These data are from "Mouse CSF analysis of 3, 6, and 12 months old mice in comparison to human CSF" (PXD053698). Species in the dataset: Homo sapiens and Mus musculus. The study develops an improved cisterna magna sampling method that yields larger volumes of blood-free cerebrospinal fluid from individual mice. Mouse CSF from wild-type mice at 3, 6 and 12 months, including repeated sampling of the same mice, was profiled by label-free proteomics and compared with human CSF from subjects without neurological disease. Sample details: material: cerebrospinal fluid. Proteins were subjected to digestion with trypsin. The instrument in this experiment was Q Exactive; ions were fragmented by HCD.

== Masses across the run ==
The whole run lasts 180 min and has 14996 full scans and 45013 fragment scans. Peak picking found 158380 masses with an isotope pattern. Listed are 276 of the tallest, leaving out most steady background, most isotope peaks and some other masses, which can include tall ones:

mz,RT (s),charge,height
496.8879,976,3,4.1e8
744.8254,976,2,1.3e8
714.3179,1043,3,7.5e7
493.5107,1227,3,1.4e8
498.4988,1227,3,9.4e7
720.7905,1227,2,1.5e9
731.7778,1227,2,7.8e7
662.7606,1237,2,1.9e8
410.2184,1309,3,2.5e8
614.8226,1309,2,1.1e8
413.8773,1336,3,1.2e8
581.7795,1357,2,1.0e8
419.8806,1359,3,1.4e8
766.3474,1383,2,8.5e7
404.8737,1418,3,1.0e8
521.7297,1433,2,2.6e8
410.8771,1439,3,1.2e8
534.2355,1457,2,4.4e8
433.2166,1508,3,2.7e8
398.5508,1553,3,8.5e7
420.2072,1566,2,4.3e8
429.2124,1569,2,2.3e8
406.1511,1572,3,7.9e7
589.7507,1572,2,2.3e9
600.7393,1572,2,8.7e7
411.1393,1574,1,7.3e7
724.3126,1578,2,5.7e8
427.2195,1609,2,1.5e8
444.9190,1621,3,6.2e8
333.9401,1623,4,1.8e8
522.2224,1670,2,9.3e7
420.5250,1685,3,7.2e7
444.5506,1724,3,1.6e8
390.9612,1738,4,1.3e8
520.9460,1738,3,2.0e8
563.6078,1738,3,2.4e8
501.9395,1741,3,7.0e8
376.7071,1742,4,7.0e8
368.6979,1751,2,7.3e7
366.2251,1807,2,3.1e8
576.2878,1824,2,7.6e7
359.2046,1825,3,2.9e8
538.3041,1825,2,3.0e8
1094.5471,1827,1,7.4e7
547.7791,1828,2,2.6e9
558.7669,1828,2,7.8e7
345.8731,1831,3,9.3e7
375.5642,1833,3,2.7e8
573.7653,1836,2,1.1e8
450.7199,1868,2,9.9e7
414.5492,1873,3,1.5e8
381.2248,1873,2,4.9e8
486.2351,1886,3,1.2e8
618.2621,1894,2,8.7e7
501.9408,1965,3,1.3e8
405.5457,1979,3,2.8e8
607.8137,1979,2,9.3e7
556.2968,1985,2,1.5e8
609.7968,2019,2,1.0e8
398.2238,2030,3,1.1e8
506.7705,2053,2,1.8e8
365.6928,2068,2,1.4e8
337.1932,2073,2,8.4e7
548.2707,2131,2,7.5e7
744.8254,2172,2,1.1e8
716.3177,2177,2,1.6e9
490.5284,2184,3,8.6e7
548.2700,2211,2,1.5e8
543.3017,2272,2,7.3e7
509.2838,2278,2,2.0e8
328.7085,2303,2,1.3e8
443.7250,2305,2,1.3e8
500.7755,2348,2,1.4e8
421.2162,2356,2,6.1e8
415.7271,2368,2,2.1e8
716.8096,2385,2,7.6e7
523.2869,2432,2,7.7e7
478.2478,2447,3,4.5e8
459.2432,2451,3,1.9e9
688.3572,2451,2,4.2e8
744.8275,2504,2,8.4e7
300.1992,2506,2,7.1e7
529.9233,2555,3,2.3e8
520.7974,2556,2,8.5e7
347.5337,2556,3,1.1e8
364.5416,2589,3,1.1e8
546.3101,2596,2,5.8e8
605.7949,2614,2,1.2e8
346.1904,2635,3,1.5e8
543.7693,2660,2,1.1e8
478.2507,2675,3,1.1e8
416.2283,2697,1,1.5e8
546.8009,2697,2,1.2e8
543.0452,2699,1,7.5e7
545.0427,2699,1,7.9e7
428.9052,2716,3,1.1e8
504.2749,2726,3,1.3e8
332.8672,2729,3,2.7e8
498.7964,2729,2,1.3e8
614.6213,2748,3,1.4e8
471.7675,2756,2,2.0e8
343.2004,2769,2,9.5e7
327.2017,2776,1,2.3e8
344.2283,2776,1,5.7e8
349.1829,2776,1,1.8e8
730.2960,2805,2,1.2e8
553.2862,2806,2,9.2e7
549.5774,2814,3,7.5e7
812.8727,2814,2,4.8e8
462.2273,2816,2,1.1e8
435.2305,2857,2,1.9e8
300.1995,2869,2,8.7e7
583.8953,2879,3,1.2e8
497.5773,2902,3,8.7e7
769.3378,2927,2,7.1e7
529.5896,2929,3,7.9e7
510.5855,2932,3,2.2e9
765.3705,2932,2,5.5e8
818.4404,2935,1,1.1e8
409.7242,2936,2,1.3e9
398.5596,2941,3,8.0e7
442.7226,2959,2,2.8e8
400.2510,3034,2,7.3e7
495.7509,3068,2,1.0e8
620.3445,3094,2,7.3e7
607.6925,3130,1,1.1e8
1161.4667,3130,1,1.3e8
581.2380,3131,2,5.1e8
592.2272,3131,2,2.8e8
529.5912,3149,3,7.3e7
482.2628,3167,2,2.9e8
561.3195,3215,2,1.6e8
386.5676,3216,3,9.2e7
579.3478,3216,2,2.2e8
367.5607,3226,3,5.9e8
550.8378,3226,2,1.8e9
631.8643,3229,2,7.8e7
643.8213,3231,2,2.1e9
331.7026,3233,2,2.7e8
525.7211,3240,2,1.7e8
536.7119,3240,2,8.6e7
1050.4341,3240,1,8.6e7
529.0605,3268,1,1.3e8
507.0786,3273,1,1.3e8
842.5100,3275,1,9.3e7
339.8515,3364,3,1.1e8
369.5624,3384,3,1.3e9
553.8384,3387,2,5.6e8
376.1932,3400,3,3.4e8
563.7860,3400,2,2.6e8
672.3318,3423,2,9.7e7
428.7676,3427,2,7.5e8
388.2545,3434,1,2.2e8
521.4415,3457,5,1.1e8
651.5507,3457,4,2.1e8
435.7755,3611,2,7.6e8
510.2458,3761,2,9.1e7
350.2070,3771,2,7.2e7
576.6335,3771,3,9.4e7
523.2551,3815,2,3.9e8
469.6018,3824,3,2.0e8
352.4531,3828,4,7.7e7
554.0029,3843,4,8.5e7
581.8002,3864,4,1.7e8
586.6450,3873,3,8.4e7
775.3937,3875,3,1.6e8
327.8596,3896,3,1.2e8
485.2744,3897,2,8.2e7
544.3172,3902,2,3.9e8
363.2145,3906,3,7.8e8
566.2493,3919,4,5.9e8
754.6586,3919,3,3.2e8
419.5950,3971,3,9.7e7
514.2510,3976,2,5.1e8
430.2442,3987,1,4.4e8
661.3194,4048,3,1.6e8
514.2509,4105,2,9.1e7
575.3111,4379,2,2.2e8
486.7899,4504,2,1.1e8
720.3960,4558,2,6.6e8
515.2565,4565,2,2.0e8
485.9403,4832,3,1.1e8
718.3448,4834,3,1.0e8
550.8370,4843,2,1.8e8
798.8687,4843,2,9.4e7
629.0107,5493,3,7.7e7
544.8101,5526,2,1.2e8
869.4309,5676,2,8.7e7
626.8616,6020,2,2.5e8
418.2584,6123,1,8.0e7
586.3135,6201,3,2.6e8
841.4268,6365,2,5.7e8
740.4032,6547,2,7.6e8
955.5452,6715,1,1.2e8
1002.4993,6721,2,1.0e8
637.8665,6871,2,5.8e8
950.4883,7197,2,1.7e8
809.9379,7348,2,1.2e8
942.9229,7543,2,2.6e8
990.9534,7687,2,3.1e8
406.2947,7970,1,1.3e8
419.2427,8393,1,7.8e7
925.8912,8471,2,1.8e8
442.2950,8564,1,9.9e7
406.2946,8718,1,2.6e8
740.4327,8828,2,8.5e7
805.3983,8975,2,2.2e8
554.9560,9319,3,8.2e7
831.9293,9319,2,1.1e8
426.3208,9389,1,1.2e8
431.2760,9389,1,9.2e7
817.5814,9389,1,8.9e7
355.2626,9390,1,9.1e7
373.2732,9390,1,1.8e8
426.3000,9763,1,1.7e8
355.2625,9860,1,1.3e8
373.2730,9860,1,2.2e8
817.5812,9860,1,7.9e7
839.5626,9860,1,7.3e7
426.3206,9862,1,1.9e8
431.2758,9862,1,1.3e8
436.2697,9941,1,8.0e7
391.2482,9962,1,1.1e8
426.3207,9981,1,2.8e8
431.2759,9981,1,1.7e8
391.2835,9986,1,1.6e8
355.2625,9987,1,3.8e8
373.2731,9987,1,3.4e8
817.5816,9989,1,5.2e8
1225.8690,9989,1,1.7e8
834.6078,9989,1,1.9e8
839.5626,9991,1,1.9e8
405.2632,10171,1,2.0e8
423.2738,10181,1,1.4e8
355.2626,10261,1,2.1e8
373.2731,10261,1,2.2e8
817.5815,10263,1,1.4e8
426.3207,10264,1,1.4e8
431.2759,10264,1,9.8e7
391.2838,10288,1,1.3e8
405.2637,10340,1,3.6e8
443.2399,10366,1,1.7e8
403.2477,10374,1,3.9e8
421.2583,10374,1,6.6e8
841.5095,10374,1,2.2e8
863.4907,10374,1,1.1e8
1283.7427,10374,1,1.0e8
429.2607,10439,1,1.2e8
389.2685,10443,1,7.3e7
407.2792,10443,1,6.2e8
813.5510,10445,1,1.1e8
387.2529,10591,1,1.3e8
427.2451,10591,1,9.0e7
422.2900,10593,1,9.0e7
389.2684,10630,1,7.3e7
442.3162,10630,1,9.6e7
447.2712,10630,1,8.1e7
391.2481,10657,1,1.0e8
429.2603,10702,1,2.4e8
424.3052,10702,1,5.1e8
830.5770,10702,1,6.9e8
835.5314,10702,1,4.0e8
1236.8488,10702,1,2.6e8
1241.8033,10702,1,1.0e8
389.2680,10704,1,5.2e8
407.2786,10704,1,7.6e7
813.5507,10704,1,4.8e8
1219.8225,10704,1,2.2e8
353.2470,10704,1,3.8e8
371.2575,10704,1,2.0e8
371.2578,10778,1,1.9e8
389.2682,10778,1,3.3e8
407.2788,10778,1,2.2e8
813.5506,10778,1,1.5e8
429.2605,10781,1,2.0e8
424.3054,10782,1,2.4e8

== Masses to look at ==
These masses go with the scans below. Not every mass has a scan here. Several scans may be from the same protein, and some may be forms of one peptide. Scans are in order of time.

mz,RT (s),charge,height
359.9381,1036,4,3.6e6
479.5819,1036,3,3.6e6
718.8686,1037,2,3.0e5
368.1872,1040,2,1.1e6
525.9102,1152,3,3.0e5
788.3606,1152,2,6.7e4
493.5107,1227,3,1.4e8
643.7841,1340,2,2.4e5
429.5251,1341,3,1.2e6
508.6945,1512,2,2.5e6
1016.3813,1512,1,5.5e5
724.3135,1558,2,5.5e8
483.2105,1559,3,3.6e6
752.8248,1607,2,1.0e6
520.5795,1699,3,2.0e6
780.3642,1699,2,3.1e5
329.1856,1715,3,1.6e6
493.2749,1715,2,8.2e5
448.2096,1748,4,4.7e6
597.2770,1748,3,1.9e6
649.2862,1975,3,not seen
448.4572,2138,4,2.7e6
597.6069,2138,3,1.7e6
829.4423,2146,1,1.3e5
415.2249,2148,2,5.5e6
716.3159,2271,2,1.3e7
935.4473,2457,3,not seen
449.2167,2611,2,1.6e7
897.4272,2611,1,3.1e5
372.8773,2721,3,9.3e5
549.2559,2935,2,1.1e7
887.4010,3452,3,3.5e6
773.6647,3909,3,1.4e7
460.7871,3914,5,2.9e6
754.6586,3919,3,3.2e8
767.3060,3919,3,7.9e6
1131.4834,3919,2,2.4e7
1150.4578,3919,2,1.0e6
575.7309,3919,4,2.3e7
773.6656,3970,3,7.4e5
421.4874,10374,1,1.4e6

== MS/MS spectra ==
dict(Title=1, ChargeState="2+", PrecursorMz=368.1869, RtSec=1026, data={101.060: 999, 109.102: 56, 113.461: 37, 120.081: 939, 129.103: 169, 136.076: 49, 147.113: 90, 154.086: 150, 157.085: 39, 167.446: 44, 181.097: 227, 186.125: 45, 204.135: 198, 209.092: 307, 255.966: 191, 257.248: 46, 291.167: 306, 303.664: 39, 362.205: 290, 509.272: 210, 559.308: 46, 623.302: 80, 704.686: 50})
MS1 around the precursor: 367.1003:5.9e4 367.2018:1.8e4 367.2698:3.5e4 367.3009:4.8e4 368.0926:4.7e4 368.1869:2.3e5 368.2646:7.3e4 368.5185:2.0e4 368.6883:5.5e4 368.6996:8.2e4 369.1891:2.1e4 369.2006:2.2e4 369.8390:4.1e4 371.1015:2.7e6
Hits:
- EPFASGK (high, 99%)
Source protein: Transthyretin (TTR, P02766, Homo sapiens)
Ions assigned: 147.113 -> y1 | 204.135 -> y2 | 291.167 -> y3 | 362.205 -> y4 | 509.272 -> y5 | 303.664 -> y6^2 | 129.103 -> y1-18 | 186.125 -> y2-18 | 209.092 -> b2-18 | 120.081 -> imm. F

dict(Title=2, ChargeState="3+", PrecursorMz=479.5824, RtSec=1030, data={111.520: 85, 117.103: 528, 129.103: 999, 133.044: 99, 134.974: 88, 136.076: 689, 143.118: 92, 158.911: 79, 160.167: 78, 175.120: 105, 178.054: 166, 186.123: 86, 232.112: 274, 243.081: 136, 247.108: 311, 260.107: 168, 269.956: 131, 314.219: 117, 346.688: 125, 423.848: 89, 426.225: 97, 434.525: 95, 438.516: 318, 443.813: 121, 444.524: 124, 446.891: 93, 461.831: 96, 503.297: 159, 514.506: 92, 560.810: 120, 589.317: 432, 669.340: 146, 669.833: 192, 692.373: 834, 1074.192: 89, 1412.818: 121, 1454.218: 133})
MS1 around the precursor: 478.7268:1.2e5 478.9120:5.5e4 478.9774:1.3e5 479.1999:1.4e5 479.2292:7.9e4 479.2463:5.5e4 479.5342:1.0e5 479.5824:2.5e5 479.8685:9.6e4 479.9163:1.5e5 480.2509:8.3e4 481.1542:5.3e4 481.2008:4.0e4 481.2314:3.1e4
Hits:
- VC[Carbamidomethyl]GN[Deamidated]GKKPGVYTR (high, 99%)
Source protein: Complement factor D (Cfd, P03953)
Ions assigned: 175.120 -> y1 | 692.373 -> y6 | 346.688 -> y6^2 | 503.297 -> y9^2 | 560.810 -> y10^2 | 589.317 -> y11^2 | 669.340 -> y12^2 | 260.107 -> b2 | 232.112 -> a2 | 314.219 -> int GKK | 133.044 -> imm. C(cam) | 136.076 -> imm. Y

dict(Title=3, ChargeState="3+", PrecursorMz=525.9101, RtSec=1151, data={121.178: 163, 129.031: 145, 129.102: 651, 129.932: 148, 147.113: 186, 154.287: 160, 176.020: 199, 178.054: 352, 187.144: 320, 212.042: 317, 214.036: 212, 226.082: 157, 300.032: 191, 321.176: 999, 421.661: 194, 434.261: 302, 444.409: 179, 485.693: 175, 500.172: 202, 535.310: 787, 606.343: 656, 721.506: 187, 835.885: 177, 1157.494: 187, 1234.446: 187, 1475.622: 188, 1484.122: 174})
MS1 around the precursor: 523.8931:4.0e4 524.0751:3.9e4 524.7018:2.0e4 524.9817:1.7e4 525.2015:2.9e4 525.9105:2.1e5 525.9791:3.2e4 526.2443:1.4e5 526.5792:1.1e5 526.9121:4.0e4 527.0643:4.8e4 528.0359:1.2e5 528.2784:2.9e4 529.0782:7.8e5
Hits:
- KYM[Oxidation]C[Carbamidomethyl]ENQATISSK (high, 99%)
Source protein: Albumin (Alb, P07724)
Ions assigned: 147.113 -> y1 | 321.176 -> y3 | 434.261 -> y4 | 535.310 -> y5 | 606.343 -> y6 | 421.661 -> b6^2 | 485.693 -> b7^2 | 129.102 -> y1-18

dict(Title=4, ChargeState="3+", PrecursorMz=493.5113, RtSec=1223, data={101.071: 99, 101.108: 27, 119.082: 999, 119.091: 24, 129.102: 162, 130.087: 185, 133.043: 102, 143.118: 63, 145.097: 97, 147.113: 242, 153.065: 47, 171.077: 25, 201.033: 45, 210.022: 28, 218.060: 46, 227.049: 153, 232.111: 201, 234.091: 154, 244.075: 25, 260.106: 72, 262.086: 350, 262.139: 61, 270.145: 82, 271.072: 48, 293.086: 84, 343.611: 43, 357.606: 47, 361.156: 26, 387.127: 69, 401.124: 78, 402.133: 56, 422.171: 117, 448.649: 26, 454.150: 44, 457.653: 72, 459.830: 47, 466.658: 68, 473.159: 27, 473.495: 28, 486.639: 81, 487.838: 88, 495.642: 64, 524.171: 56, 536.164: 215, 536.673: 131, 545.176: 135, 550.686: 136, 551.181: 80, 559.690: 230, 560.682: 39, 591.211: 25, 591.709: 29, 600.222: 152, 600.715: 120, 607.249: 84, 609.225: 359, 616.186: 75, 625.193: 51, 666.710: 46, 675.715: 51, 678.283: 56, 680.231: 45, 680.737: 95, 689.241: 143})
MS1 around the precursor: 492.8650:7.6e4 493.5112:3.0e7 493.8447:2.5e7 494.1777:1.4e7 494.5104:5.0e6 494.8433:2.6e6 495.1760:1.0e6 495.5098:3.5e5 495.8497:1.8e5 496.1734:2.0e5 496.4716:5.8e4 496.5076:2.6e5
Hits: no reliable match

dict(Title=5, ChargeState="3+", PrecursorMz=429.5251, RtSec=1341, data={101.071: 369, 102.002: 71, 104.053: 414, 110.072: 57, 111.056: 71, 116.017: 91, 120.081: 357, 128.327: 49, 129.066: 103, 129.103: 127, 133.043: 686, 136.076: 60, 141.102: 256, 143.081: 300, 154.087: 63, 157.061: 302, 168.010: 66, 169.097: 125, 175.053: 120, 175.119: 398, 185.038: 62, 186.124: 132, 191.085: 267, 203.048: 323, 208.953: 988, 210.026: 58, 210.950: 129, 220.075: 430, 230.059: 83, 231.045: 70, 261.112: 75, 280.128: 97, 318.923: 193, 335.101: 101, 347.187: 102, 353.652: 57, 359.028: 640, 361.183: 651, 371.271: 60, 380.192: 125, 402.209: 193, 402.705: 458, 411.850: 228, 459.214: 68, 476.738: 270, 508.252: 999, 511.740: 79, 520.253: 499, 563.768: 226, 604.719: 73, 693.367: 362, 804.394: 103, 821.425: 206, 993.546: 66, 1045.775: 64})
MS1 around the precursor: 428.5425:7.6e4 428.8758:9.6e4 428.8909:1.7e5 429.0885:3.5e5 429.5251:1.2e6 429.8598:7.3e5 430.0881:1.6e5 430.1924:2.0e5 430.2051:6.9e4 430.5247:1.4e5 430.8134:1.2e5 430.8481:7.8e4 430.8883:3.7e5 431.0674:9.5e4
Hits:
- C[Carbamidomethyl]SSMQK[Carbamidomethyl]FGER (fairly high, 90%)
Source protein: Albumin (Alb, P07724)
Ions assigned: 175.119 -> y1 | 361.183 -> y3 | 508.252 -> y4 | 693.367 -> y5 | 347.187 -> y5^2 | 821.425 -> y6 | 476.738 -> y7^2 | 520.253 -> y8^2 | 563.768 -> y9^2 | 335.101 -> b3 | 804.394 -> y6-17 | 402.209 -> y6-18^2 | 402.705 -> y6-17^2 | 511.740 -> y8-17^2 | 230.059 -> b2-18 | 133.043 -> a1 | 220.075 -> a2 | 101.071 -> imm. Q | 104.053 -> imm. M | 120.081 -> imm. F

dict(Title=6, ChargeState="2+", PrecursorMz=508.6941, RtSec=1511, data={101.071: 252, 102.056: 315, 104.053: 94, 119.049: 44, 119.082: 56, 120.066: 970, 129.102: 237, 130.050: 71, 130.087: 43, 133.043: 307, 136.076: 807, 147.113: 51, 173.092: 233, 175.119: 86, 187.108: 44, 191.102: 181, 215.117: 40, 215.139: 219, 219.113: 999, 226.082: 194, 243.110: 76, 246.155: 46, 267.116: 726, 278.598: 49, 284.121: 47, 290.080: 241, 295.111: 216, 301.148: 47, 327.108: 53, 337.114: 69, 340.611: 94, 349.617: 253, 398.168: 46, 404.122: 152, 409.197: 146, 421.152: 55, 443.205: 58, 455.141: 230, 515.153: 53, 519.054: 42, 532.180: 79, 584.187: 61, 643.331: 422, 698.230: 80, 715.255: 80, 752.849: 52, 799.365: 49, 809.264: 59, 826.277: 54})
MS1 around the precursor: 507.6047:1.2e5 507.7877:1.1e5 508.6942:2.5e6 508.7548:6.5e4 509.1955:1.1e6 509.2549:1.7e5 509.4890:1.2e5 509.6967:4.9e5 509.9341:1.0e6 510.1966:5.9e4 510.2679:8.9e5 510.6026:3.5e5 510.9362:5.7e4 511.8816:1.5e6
Hits:
- YMC[Carbamidomethyl]ENQAT (high, 99%)
Source protein: Albumin (Alb, P07724)
Ions assigned: 120.066 -> y1 | 191.102 -> y2 | 295.111 -> b2 | 455.141 -> b3 | 584.187 -> b4 | 698.230 -> b5 | 826.277 -> b6 | 102.056 -> y1-18 | 173.092 -> y2-18 | 301.148 -> y3-18 | 809.264 -> b6-17 | 267.116 -> a2 | 243.110 -> int NQ | 290.080 -> int C[Carbamidomethyl]E | 404.122 -> int C[Carbamidomethyl]EN | 532.180 -> int C[Carbamidomethyl]ENQ | 101.071 -> imm. Q | 104.053 -> imm. M | 133.043 -> imm. C(cam) | 136.076 -> imm. Y

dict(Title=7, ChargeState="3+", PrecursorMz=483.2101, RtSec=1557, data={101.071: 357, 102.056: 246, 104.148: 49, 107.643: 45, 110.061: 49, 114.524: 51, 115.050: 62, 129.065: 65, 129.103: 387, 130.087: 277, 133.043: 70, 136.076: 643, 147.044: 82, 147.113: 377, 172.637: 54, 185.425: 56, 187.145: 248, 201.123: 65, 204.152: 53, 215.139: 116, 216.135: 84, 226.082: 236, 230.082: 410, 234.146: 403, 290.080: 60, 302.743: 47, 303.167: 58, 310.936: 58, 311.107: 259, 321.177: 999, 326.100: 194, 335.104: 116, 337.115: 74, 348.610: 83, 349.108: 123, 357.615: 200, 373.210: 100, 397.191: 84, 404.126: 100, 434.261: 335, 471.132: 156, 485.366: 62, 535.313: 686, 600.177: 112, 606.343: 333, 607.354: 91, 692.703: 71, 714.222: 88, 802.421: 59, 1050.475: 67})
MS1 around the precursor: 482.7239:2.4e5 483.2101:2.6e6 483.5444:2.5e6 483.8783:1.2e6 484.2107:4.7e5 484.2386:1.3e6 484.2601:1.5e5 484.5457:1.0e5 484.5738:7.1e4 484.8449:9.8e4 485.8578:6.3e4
Compared with scan 3, this peptide measures about 128.10 Da lighter. Shared peaks include that scan's y1, y3, y4, y5 and y6.
Hits:
- YM[Oxidation]C[Carbamidomethyl]ENQATISSK (high, 99%)
Source protein: Albumin (Alb, P07724)
Ions assigned: 147.113 -> y1 | 234.146 -> y2 | 321.177 -> y3 | 434.261 -> y4 | 535.313 -> y5 | 606.343 -> y6 | 311.107 -> b2 | 471.132 -> b3 | 600.177 -> b4 | 714.222 -> b5 | 129.103 -> y1-18 | 130.087 -> y1-17 | 216.135 -> y2-18 | 303.167 -> y3-18 | 187.145 -> int TI-28 | 201.123 -> int IS | 215.139 -> int TI | 290.080 -> int C[Carbamidomethyl]E | 373.210 -> int ATIS | 404.126 -> int C[Carbamidomethyl]EN | 101.071 -> imm. Q | 102.056 -> imm. E | 133.043 -> imm. C(cam) | 136.076 -> imm. Y

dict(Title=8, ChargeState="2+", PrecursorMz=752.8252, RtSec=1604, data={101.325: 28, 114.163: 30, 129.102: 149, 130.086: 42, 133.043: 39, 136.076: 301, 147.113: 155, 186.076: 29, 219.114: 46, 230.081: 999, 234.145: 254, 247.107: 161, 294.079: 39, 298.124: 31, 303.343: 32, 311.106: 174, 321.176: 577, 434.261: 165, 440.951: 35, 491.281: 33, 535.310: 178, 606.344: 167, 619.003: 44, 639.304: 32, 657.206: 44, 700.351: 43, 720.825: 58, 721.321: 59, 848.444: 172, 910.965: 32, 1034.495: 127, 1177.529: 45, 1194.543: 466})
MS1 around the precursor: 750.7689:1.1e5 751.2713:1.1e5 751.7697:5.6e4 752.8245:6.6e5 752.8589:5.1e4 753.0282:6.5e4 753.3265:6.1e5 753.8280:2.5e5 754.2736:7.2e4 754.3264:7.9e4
Compared with scan 7, the neutral mass is about 57.03 Da heavier. The peaks in common include scan 7's b2, y1, y2, y3, y4, y5 and y6. Shifted by that mass: scan 7's b4 to 657.206.
Hits:
- YM[Oxidation]C[Carbamidomethyl]E[Carbamidomethyl]NQATISSK (fairly high, 90%)
Source protein: Albumin (Alb, P07724)
Ions assigned: 147.113 -> y1 | 234.145 -> y2 | 321.176 -> y3 | 434.261 -> y4 | 535.310 -> y5 | 606.344 -> y6 | 848.444 -> y8 | 1194.543 -> y10 | 311.106 -> b2 | 657.206 -> b4 | 129.102 -> y1-18 | 130.086 -> y1-17 | 247.107 -> b2-64 | 720.825 -> precursor-64^2 | 133.043 -> imm. C(cam) | 136.076 -> imm. Y | 721.321 -> precursor-64^2 13C

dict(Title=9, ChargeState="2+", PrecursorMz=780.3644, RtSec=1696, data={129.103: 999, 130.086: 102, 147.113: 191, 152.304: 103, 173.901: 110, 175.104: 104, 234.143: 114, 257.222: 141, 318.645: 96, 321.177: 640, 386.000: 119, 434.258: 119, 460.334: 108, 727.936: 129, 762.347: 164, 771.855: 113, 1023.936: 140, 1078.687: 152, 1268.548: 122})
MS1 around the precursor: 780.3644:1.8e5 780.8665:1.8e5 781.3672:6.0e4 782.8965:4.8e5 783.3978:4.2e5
Compared with scan 3, this peptide measures about 15.99 Da lighter. Recurring here: scan 3's y1, y3 and y4.
Hits:
- KYMC[Carbamidomethyl]ENQATISSK (fairly high, 90%)
Source protein: Albumin (Alb, P07724)
Ions assigned: 147.113 -> y1 | 234.143 -> y2 | 321.177 -> y3 | 434.258 -> y4 | 1268.548 -> y11 | 129.103 -> y1-18 | 130.086 -> y1-17 | 771.855 -> precursor-17^2

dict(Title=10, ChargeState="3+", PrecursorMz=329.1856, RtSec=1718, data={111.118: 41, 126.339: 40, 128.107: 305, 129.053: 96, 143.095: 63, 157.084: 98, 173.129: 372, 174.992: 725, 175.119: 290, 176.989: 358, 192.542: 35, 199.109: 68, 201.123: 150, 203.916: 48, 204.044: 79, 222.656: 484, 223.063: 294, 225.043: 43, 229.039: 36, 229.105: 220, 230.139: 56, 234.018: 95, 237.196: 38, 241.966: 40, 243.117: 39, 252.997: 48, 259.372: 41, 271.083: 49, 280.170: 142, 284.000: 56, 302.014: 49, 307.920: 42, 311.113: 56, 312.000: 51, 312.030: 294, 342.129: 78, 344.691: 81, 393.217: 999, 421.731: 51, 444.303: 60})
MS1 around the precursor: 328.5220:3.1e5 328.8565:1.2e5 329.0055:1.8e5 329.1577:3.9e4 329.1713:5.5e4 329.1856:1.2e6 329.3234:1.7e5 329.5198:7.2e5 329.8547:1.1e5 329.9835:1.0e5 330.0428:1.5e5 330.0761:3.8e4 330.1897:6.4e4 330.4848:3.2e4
Hits:
- VTPEDLRR (high, 98%)
Source protein: Interleukin-1 receptor accessory protein (Il1rap, Q61730)
Ions assigned: 175.119 -> y1 | 444.303 -> y3 | 222.656 -> y3^2 | 280.170 -> y4^2 | 344.691 -> y5^2 | 393.217 -> y6^2 | 201.123 -> b2 | 173.129 -> a2 | 199.109 -> int TP | 342.129 -> int PED

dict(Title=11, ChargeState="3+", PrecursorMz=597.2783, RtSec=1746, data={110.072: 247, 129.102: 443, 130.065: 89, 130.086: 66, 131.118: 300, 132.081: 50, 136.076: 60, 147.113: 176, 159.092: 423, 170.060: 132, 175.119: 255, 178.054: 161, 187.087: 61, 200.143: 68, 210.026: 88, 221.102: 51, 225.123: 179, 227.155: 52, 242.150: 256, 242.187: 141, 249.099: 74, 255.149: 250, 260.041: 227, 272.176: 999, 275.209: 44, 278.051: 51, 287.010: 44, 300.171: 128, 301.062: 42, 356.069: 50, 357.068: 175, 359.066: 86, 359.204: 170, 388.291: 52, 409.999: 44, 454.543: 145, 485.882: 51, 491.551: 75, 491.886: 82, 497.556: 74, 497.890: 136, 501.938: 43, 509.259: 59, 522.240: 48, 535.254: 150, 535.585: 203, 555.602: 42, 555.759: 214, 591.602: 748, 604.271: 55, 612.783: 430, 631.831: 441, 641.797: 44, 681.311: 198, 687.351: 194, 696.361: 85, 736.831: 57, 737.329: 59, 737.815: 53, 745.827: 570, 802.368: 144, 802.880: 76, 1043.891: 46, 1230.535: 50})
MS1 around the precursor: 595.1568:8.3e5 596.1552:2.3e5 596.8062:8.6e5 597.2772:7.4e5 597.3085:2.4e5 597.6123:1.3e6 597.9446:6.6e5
Hits:
- WIEHNGYC[Carbamidomethyl]QSRPSR (high, 99%)
Source protein: Retinol-binding protein 4 (Rbp4, Q00724)
Ions assigned: 175.119 -> y1 | 359.204 -> y3 | 555.759 -> y9^2 | 612.783 -> y10^2 | 681.311 -> y11^2 | 454.543 -> y11^3 | 745.827 -> y12^2 | 497.556 -> y12^3 | 802.368 -> y13^2 | 535.254 -> y13^3 | 300.171 -> b2 | 737.329 -> b6 | 604.271 -> y10-17^2 | 736.831 -> y12-18^2 | 272.176 -> a2 | 591.602 -> precursor-17^3 | 110.072 -> imm. H | 136.076 -> imm. Y | 159.092 -> imm. W | 535.585 -> y13^3 13C

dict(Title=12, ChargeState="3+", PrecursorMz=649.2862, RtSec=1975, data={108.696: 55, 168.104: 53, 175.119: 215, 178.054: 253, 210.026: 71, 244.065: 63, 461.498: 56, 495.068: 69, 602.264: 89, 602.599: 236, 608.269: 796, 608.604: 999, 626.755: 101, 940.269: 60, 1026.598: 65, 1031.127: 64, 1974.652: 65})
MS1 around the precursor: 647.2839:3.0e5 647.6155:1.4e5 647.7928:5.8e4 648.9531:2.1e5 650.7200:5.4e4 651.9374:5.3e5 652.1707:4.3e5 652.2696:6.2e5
Hits: no reliable match

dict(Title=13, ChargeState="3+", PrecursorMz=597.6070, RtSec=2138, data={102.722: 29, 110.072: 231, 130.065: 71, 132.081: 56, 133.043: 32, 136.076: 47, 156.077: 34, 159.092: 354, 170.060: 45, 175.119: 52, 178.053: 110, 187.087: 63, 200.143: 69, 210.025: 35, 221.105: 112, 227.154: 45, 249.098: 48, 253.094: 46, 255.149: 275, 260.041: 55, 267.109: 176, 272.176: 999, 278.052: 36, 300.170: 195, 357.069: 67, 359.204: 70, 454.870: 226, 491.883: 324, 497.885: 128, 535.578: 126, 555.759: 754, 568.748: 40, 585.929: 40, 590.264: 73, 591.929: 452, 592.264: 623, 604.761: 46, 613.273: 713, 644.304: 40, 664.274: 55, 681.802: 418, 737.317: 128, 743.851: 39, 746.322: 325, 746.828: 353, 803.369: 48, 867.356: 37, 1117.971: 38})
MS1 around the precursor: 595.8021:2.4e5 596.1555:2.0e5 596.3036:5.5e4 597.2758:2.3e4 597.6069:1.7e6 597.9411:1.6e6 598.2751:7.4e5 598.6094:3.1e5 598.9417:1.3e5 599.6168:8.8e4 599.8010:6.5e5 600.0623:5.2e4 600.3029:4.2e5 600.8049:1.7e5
Compared with scan 11, this peptide measures about 0.99 Da heavier. The peaks in common include scan 11's b2, y1, y3 and y9^2. Moved by the same mass, divided by the ion's charge: that scan's y10^2 to 613.273, y11^2 to 681.802, y11^3 to 454.870, y12^2 to 746.322, y12^3 to 497.885.
Hits:
- WIEHN[Deamidated]GYC[Carbamidomethyl]QSRPSR (fairly high, 90%)
Source protein: Retinol-binding protein 4 (Rbp4, Q00724)
Ions assigned: 175.119 -> y1 | 359.204 -> y3 | 555.759 -> y9^2 | 613.273 -> y10^2 | 681.802 -> y11^2 | 454.870 -> y11^3 | 746.322 -> y12^2 | 497.885 -> y12^3 | 535.578 -> y13^3 | 300.170 -> b2 | 604.761 -> y10-17^2 | 737.317 -> y12-18^2 | 664.274 -> b5-17 | 272.176 -> a2 | 591.929 -> precursor-17^3 | 249.098 -> int EH-18 | 253.094 -> int HN[Deamidated] | 267.109 -> int EH | 110.072 -> imm. H | 133.043 -> imm. C(cam) | 136.076 -> imm. Y | 159.092 -> imm. W | 592.264 -> precursor-17^3 13C | 746.828 -> y12^2 13C

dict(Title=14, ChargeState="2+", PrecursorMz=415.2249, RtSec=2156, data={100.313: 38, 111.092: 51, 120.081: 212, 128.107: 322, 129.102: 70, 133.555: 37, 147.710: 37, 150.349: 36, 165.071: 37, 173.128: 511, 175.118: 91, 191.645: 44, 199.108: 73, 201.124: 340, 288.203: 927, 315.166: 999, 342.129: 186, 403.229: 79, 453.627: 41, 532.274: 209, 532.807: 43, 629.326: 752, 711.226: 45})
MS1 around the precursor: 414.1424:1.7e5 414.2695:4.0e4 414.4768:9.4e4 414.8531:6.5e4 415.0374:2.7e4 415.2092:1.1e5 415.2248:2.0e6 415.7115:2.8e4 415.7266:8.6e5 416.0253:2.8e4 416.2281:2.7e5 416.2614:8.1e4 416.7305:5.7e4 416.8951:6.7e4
Compared with scan 10, this peptide measures about 156.10 Da lighter. Recurring here: scan 10's b2 and y1. Shifted by that mass, divided by the ion's charge: that scan's y3 to 288.203 (y2 here), y6^2 to 315.166 (y5^2 here).
Hits:
- VTPEDLR (high, 98%)
Source protein: Interleukin-1 receptor accessory protein (Il1rap, Q61730)
Ions assigned: 175.118 -> y1 | 288.203 -> y2 | 403.229 -> y3 | 532.274 -> y4 | 629.326 -> y5 | 315.166 -> y5^2 | 201.124 -> b2 | 173.128 -> a2 | 199.108 -> int TP | 342.129 -> int PED

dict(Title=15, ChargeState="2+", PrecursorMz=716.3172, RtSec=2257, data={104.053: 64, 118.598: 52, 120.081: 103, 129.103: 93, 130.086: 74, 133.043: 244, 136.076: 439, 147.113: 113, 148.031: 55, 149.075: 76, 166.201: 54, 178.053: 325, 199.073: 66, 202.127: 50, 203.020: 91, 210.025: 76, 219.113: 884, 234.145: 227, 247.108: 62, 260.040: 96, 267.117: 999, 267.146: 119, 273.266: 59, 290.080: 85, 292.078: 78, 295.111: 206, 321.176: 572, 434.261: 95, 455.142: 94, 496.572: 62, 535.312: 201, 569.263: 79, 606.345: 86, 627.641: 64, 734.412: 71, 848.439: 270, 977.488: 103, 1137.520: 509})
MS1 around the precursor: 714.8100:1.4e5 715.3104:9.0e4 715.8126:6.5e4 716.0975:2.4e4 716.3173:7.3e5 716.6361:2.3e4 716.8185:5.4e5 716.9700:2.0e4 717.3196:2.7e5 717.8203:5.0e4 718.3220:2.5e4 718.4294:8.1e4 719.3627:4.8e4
Against scan 7, the neutral mass is about 15.99 Da lighter. Shared peaks include that scan's y1, y2, y3, y4, y5 and y6. Shifted by that mass: scan 7's b2 to 295.111, b3 to 455.142.
Hits:
- YMC[Carbamidomethyl]ENQATISSK (high, 99%)
Source protein: Albumin (Alb, P07724)
Ions assigned: 147.113 -> y1 | 234.145 -> y2 | 321.176 -> y3 | 434.261 -> y4 | 535.312 -> y5 | 606.345 -> y6 | 848.439 -> y8 | 977.488 -> y9 | 1137.520 -> y10 | 569.263 -> y10^2 | 295.111 -> b2 | 455.142 -> b3 | 129.103 -> y1-18 | 130.086 -> y1-17 | 267.117 -> a2 | 290.080 -> int C[Carbamidomethyl]E | 292.078 -> int MC[Carbamidomethyl] | 104.053 -> imm. M | 133.043 -> imm. C(cam) | 136.076 -> imm. Y

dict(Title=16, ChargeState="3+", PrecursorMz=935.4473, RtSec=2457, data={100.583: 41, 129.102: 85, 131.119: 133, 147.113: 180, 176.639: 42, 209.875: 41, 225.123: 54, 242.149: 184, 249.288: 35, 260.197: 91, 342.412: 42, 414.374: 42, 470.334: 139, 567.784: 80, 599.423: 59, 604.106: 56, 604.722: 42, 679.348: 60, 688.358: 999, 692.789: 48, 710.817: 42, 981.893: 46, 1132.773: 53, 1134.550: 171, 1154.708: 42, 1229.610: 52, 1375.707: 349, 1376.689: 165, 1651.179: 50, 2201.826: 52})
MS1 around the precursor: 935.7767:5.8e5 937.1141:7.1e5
Hits:
- YM[Oxidation]C[Carbamidomethyl]ENQATISSKLQTC[Carbamidomethyl]C[Carbamidomethyl]DKPLLK (low, 60%)
Source protein: Albumin (Alb, P07724), if the peptide is right
Ions assigned: 147.113 -> y1 | 260.197 -> y2 | 470.334 -> y4 | 567.784 -> y9^2 | 1375.707 -> y11 | 688.358 -> y11^2 | 129.102 -> y1-18 | 679.348 -> y11-18^2 | 242.149 -> int LQ

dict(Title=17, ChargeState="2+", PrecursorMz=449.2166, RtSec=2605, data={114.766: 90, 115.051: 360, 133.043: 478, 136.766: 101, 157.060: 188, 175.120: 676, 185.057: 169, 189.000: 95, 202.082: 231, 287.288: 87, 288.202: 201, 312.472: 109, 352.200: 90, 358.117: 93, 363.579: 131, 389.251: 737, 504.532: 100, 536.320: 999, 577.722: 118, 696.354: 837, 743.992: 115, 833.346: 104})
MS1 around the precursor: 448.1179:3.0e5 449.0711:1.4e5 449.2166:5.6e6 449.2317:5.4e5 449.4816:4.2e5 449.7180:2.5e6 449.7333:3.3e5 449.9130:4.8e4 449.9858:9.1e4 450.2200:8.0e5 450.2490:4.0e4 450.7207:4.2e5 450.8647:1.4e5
Hits:
- SNC[Carbamidomethyl]FTIR (high, 99%)
Source protein: Integral membrane protein 2B (Itm2b, O89051)
Ions assigned: 175.120 -> y1 | 288.202 -> y2 | 389.251 -> y3 | 536.320 -> y4 | 696.354 -> y5 | 202.082 -> b2 | 185.057 -> b2-17 | 133.043 -> imm. C(cam)

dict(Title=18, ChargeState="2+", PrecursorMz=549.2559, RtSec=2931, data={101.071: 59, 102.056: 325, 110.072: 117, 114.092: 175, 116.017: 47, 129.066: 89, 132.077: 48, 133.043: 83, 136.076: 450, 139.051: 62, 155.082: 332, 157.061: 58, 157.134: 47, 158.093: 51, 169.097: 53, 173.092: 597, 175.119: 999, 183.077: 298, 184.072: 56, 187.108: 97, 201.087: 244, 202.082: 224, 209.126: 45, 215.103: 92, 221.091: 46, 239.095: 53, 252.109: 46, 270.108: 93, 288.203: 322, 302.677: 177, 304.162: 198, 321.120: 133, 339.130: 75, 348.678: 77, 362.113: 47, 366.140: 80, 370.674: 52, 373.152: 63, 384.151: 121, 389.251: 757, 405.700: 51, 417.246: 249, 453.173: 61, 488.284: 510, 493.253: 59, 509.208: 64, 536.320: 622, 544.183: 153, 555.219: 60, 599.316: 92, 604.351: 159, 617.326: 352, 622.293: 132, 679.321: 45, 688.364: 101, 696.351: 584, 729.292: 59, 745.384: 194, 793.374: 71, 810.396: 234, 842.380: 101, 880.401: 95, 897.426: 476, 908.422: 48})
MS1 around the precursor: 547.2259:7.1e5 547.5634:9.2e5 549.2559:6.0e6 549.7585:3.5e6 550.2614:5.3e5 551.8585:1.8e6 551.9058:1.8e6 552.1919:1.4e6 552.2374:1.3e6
Compared with scan 17, the neutral mass is about 200.08 Da heavier. Shared peaks include that scan's y1, y2, y3, y4 and y5.
Hits:
- EASNC[Carbamidomethyl]FTIR (high, 99%)
Source protein: Integral membrane protein 2B (Itm2b, O89051)
Ions assigned: 175.119 -> y1 | 288.203 -> y2 | 389.251 -> y3 | 536.320 -> y4 | 696.351 -> y5 | 348.678 -> y5^2 | 810.396 -> y6 | 405.700 -> y6^2 | 897.426 -> y7 | 201.087 -> b2 | 158.093 -> y1-17 | 679.321 -> y5-17 | 793.374 -> y6-17 | 880.401 -> y7-17 | 183.077 -> b2-18 | 270.108 -> b3-18 | 384.151 -> b4-18 | 544.183 -> b5-18 | 102.056 -> a1 | 173.092 -> a2 | 184.072 -> int SN-18 | 202.082 -> int SN | 362.113 -> int SNC[Carbamidomethyl] | 133.043 -> imm. C(cam)

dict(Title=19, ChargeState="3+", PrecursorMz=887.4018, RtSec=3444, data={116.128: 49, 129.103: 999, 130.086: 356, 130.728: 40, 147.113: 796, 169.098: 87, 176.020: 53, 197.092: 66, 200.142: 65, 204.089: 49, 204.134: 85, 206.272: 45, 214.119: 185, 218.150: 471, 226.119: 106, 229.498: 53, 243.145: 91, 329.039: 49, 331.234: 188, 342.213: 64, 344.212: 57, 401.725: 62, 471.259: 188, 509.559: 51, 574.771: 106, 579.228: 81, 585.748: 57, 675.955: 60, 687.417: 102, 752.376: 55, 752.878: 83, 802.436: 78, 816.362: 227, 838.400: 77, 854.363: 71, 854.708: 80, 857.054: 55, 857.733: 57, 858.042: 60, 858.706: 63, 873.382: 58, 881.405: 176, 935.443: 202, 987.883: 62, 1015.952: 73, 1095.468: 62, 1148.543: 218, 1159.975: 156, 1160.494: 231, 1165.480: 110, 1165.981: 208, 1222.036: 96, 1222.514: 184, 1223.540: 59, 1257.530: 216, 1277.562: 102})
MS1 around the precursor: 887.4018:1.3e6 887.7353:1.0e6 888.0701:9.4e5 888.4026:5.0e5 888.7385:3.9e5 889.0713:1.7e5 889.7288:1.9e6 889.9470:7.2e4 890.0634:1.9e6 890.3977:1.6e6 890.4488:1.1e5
Hits:
- VNKEC[Carbamidomethyl]C[Carbamidomethyl]H[Carbamidomethyl]GDLLEC[Carbamidomethyl]ADDRAELAK (medium, 65%)
- VNKEC[Carbamidomethyl]C[Carbamidomethyl]HGD[Carbamidomethyl]LLEC[Carbamidomethyl]ADDRAELAK (very low, 10%)
These differ only in where the modification sits.
Source protein: Albumin (Alb, P07724), if the peptide is right
Ions assigned (top candidate): 147.113 -> y1 | 218.150 -> y2 | 331.234 -> y3 | 687.417 -> y6 | 344.212 -> y6^2 | 802.436 -> y7 | 401.725 -> y7^2 | 1148.543 -> y10 | 574.771 -> y10^2 | 1277.562 -> y11 | 752.376 -> y13^2 | 838.400 -> y15^2 | 935.443 -> y16^2 | 1095.468 -> y18^2 | 1159.975 -> y19^2 | 816.362 -> y20^3 | 214.119 -> b2 | 342.213 -> b3 | 471.259 -> b4 | 579.228 -> b9^2 | 1165.480 -> b19^2 | 1222.036 -> b20^2 | 1257.530 -> b21^2 | 129.103 -> y1-18 | 130.086 -> y1-17 | 197.092 -> b2-17 | 881.405 -> precursor-18^3 | 243.145 -> int NK | 752.878 -> y13^2 13C | 1165.981 -> b19^2 13C

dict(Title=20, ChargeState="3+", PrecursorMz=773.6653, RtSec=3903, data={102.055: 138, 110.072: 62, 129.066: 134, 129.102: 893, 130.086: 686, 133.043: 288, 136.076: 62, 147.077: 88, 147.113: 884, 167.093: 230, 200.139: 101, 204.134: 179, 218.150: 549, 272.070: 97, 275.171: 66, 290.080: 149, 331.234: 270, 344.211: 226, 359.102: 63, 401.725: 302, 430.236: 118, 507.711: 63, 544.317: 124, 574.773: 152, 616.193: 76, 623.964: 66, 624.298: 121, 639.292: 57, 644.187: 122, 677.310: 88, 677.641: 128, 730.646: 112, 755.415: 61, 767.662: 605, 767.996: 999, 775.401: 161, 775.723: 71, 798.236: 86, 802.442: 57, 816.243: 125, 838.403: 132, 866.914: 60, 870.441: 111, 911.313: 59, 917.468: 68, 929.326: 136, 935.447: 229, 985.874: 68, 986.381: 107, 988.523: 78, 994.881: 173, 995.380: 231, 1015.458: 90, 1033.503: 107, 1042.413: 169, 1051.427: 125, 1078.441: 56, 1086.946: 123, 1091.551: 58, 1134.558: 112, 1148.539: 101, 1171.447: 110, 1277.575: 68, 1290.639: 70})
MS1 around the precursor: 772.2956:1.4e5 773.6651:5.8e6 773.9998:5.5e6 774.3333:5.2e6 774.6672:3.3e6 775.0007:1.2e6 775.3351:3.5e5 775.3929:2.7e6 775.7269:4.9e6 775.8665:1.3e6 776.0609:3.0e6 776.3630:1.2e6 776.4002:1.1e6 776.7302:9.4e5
Hits:
- EC[Carbamidomethyl]C[Carbamidomethyl]HGD[Carbamidomethyl]LLEC[Carbamidomethyl]ADDRAELAK (low, 45%)
- EC[Carbamidomethyl]C[Carbamidomethyl]H[Carbamidomethyl]GDLLEC[Carbamidomethyl]ADDRAELAK (very low, 30%)
These differ only in where the modification sits.
Source protein: Albumin (Alb, P07724), if the peptide is right
Ions assigned (top candidate): 147.113 -> y1 | 218.150 -> y2 | 331.234 -> y3 | 344.211 -> y6^2 | 802.442 -> y7 | 401.725 -> y7^2 | 917.468 -> y8 | 1148.539 -> y10 | 574.773 -> y10^2 | 1277.575 -> y11 | 639.292 -> y11^2 | 838.403 -> y14^2 | 866.914 -> y15^2 | 935.447 -> y16^2 | 623.964 -> y16^3 | 1015.458 -> y17^2 | 677.310 -> y17^3 | 290.080 -> b2 | 644.187 -> b5 | 816.243 -> b6 | 929.326 -> b7 | 1042.413 -> b8 | 1171.447 -> b9 | 994.881 -> b16^2 | 1051.427 -> b17^2 | 1086.946 -> b18^2 | 129.102 -> y1-18 | 130.086 -> y1-17 | 200.139 -> y2-18 | 272.070 -> b2-18 | 798.236 -> b6-18 | 911.313 -> b7-18 | 985.874 -> b16-18^2 | 102.055 -> a1 | 616.193 -> a5 | 767.662 -> precursor-18^3 | 767.996 -> precursor-17^3 | 110.072 -> imm. H | 133.043 -> imm. C(cam) | 624.298 -> y16^3 13C | 677.641 -> y17^3 13C | 986.381 -> b16-18^2 13C | 995.380 -> b16^2 13C

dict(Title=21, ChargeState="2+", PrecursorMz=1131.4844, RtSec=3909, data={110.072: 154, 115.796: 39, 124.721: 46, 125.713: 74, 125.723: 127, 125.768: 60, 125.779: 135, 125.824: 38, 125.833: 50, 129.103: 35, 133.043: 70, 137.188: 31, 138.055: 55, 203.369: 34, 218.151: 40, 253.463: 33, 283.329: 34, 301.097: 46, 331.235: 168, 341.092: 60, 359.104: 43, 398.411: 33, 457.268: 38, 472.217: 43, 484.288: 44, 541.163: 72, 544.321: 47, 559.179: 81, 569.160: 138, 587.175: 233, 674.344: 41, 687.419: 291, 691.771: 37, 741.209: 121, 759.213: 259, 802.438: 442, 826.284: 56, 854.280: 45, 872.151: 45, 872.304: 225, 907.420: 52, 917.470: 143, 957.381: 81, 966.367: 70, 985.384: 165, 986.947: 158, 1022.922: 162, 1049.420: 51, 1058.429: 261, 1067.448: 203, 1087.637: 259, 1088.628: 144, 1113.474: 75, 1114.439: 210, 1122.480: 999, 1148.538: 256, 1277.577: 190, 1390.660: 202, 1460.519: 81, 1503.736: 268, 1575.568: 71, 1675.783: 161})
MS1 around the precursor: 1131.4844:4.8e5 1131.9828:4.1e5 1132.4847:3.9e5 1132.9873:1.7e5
Hits:
- EC[Carbamidomethyl]C[Carbamidomethyl]HGDLLEC[Carbamidomethyl]ADDRAELAK (high, 99%)
Source protein: Albumin (Alb, P07724)
Ions assigned: 218.151 -> y2 | 331.235 -> y3 | 687.419 -> y6 | 802.438 -> y7 | 917.470 -> y8 | 1148.538 -> y10 | 1277.577 -> y11 | 1390.660 -> y12 | 1503.736 -> y13 | 1675.783 -> y15 | 986.947 -> y17^2 | 587.175 -> b4 | 759.213 -> b6 | 872.304 -> b7 | 985.384 -> b8 | 1114.439 -> b9 | 1460.519 -> b12 | 1575.568 -> b13 | 966.367 -> b16^2 | 1022.922 -> b17^2 | 1058.429 -> b18^2 | 129.103 -> y1-18 | 569.160 -> b4-18 | 741.209 -> b6-18 | 854.280 -> b7-18 | 957.381 -> b16-18^2 | 1049.420 -> b18-18^2 | 559.179 -> a4 | 1122.480 -> precursor-18^2 | 472.217 -> int DRAE | 110.072 -> imm. H | 133.043 -> imm. C(cam)

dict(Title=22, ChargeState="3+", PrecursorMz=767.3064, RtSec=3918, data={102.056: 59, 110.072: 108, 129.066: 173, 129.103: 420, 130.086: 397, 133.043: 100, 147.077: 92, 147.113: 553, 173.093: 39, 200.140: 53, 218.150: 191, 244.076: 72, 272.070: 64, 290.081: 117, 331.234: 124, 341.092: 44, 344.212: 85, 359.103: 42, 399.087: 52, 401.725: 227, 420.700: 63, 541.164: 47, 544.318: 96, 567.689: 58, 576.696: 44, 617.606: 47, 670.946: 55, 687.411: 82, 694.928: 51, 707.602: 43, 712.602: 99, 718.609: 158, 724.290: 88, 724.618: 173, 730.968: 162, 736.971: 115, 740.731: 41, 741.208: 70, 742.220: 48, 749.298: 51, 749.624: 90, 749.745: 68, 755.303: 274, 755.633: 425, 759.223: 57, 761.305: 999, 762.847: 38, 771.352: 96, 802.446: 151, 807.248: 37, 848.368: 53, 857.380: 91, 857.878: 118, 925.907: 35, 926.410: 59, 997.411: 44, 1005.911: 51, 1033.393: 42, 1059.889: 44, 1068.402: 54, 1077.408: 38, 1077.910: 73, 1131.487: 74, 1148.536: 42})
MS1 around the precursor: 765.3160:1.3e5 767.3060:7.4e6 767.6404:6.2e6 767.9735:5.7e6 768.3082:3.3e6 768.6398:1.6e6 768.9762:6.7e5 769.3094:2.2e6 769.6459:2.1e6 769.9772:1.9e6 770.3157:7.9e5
Relative to scan 21, the neutral mass is about 37.94 Da heavier. The peaks in common include that scan's y2, y3, y6, y7 and y10. Shifted by that mass, divided by the ion's charge: that scan's b18^2 to 1077.408, y17^2 to 1005.911.
Hits:
- EC[Carbamidomethyl]C[Carbamidomethyl]HGDLLEC[Carbamidomethyl]ADDRAELAK plus a calcium ion in place of two protons (+37.947 Da), site not determined (fairly high, 90%)
Source protein: Albumin (Alb, P07724)
Ions assigned: 147.113 -> y1 | 218.150 -> y2 | 331.234 -> y3 | 687.411 -> y6 | 344.212 -> y6^2 | 802.446 -> y7 | 401.725 -> y7^2 | 1148.536 -> y10 | 857.380 -> y15^2 | 925.907 -> y16^2 | 617.606 -> y16^3 | 1005.911 -> y17^2 | 670.946 -> y17^3 | 724.290 -> y18^3 | 290.081 -> b2 | 399.087 -> b6^2 | 576.696 -> b9^2 | 749.745 -> b12^2 | 807.248 -> b13^2 | 1077.408 -> b18^2 | 129.103 -> y1-18 | 130.086 -> y1-17 | 200.140 -> y2-18 | 848.368 -> y15-18^2 | 997.411 -> y17-17^2 | 272.070 -> b2-18 | 567.689 -> b9-18^2 | 740.731 -> b12-18^2 | 1068.402 -> b18-18^2 | 102.056 -> a1 | 761.305 -> precursor-18^3 | 110.072 -> imm. H | 133.043 -> imm. C(cam) | 724.618 -> y18^3 13C | 857.878 -> y15^2 13C | 926.410 -> y16^2 13C | 1077.910 -> b18^2 13C

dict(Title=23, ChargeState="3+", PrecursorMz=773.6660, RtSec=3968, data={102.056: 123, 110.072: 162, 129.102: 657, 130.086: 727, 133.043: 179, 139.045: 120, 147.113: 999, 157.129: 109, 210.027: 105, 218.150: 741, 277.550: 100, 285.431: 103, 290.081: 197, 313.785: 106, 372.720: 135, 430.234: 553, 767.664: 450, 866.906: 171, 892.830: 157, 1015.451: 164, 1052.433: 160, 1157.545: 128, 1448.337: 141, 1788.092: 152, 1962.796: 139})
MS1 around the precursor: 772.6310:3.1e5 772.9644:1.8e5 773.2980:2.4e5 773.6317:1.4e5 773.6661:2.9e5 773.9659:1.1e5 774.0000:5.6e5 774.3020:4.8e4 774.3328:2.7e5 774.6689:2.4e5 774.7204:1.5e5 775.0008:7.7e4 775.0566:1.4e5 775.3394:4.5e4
Hits:
- EC[Carbamidomethyl]C[Carbamidomethyl]HGDLLEC[Carbamidomethyl]ADDRAE[Carbamidomethyl]LAK (very low, 30%)
Source protein: Albumin (Alb, P07724), if the peptide is right
Ions assigned: 147.113 -> y1 | 218.150 -> y2 | 372.720 -> y6^2 | 430.234 -> y7^2 | 866.906 -> y15^2 | 1015.451 -> y17^2 | 290.081 -> b2 | 129.102 -> y1-18 | 130.086 -> y1-17 | 892.830 -> b15-18^2 | 102.056 -> a1 | 767.664 -> precursor-18^3 | 110.072 -> imm. H | 133.043 -> imm. C(cam)

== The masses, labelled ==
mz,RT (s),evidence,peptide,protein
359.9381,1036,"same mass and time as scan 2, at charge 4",VC[Carbamidomethyl]GN[Deamidated]GKKPGVYTR,Cfd
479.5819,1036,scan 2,VC[Carbamidomethyl]GN[Deamidated]GKKPGVYTR,Cfd
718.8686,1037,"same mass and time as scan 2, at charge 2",VC[Carbamidomethyl]GN[Deamidated]GKKPGVYTR,Cfd
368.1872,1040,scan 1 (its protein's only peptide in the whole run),EPFASGK,TTR (rests on one peptide)
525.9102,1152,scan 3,KYM[Oxidation]C[Carbamidomethyl]ENQATISSK,Alb
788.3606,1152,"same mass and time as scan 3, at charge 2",KYM[Oxidation]C[Carbamidomethyl]ENQATISSK,Alb
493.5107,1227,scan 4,unlabelled,-
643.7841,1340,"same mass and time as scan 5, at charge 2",C[Carbamidomethyl]SSMQK[Carbamidomethyl]FGER,Alb
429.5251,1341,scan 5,C[Carbamidomethyl]SSMQK[Carbamidomethyl]FGER,Alb
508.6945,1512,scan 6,YMC[Carbamidomethyl]ENQAT,Alb
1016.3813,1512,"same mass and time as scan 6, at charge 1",YMC[Carbamidomethyl]ENQAT,Alb
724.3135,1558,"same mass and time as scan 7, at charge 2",YM[Oxidation]C[Carbamidomethyl]ENQATISSK,Alb
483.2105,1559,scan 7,YM[Oxidation]C[Carbamidomethyl]ENQATISSK,Alb
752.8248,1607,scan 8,YM[Oxidation]C[Carbamidomethyl]E[Carbamidomethyl]NQATISSK,Alb
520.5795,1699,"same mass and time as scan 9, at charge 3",KYMC[Carbamidomethyl]ENQATISSK,Alb
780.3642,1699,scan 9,KYMC[Carbamidomethyl]ENQATISSK,Alb
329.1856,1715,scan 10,VTPEDLRR,Il1rap
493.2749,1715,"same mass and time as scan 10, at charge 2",VTPEDLRR,Il1rap
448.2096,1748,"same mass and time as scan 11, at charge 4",WIEHNGYC[Carbamidomethyl]QSRPSR,Rbp4
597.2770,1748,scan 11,WIEHNGYC[Carbamidomethyl]QSRPSR,Rbp4
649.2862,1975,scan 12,unlabelled,-
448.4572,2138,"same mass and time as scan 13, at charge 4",WIEHN[Deamidated]GYC[Carbamidomethyl]QSRPSR,Rbp4
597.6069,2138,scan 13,WIEHN[Deamidated]GYC[Carbamidomethyl]QSRPSR,Rbp4
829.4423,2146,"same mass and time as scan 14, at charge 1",VTPEDLR,Il1rap
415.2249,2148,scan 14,VTPEDLR,Il1rap
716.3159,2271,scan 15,YMC[Carbamidomethyl]ENQATISSK,Alb
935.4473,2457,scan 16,YM[Oxidation]C[Carbamidomethyl]ENQATISSKLQTC[Carbamidomethyl]C[Carbamidomethyl]DKPLLK (uncertain),"Alb, if the peptide is right"
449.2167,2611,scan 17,SNC[Carbamidomethyl]FTIR,Itm2b
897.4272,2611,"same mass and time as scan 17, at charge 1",SNC[Carbamidomethyl]FTIR,Itm2b
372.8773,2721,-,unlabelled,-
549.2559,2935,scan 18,EASNC[Carbamidomethyl]FTIR,Itm2b
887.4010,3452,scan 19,VNKEC[Carbamidomethyl]C[Carbamidomethyl]H[Carbamidomethyl]GDLLEC[Carbamidomethyl]ADDRAELAK (uncertain),"Alb, if the peptide is right"
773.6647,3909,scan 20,EC[Carbamidomethyl]C[Carbamidomethyl]HGD[Carbamidomethyl]LLEC[Carbamidomethyl]ADDRAELAK (only a guess),"Alb, if the peptide is right"
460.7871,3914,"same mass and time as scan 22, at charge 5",EC[Carbamidomethyl]C[Carbamidomethyl]HGDLLEC[Carbamidomethyl]ADDRAELAK with a calcium ion in place of two protons (+37.947 Da) (unlocalised),Alb
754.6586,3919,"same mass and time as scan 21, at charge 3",EC[Carbamidomethyl]C[Carbamidomethyl]HGDLLEC[Carbamidomethyl]ADDRAELAK,Alb
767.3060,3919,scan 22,"EC[Carbamidomethyl]C[Carbamidomethyl]HGDLLEC[Carbamidomethyl]ADDRAELAK and a calcium ion in place of two protons (+37.947 Da), position not fixed by the fragments",Alb
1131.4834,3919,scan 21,EC[Carbamidomethyl]C[Carbamidomethyl]HGDLLEC[Carbamidomethyl]ADDRAELAK,Alb
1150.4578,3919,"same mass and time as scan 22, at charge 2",EC[Carbamidomethyl]C[Carbamidomethyl]HGDLLEC[Carbamidomethyl]ADDRAELAK with a calcium ion in place of two protons (+37.947 Da) (unlocalised),Alb
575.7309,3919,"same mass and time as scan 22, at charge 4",EC[Carbamidomethyl]C[Carbamidomethyl]HGDLLEC[Carbamidomethyl]ADDRAELAK with a calcium ion in place of two protons (+37.947 Da); the site is not settled,Alb
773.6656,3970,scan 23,EC[Carbamidomethyl]C[Carbamidomethyl]HGDLLEC[Carbamidomethyl]ADDRAE[Carbamidomethyl]LAK (only a guess),"Alb, if the peptide is right"
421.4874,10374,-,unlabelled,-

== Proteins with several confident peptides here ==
- Scans 3, 5, 6, 7, 8, 9, 15, 21 and 22: 5 peptides of Albumin (Alb, P07724). These scans cover residues 224-233 and 268-298 of its 608 residues. Scans 16, 19, 20 and 23 may belong here too.
- Scans 10 and 14: 2 peptides of Interleukin-1 receptor accessory protein (Il1rap, Q61730). These scans cover residues 321-328 of its 570 residues.
- Scans 17 and 18: 2 peptides of Integral membrane protein 2B (Itm2b, O89051). These scans cover residues 244-252 of its 266 residues.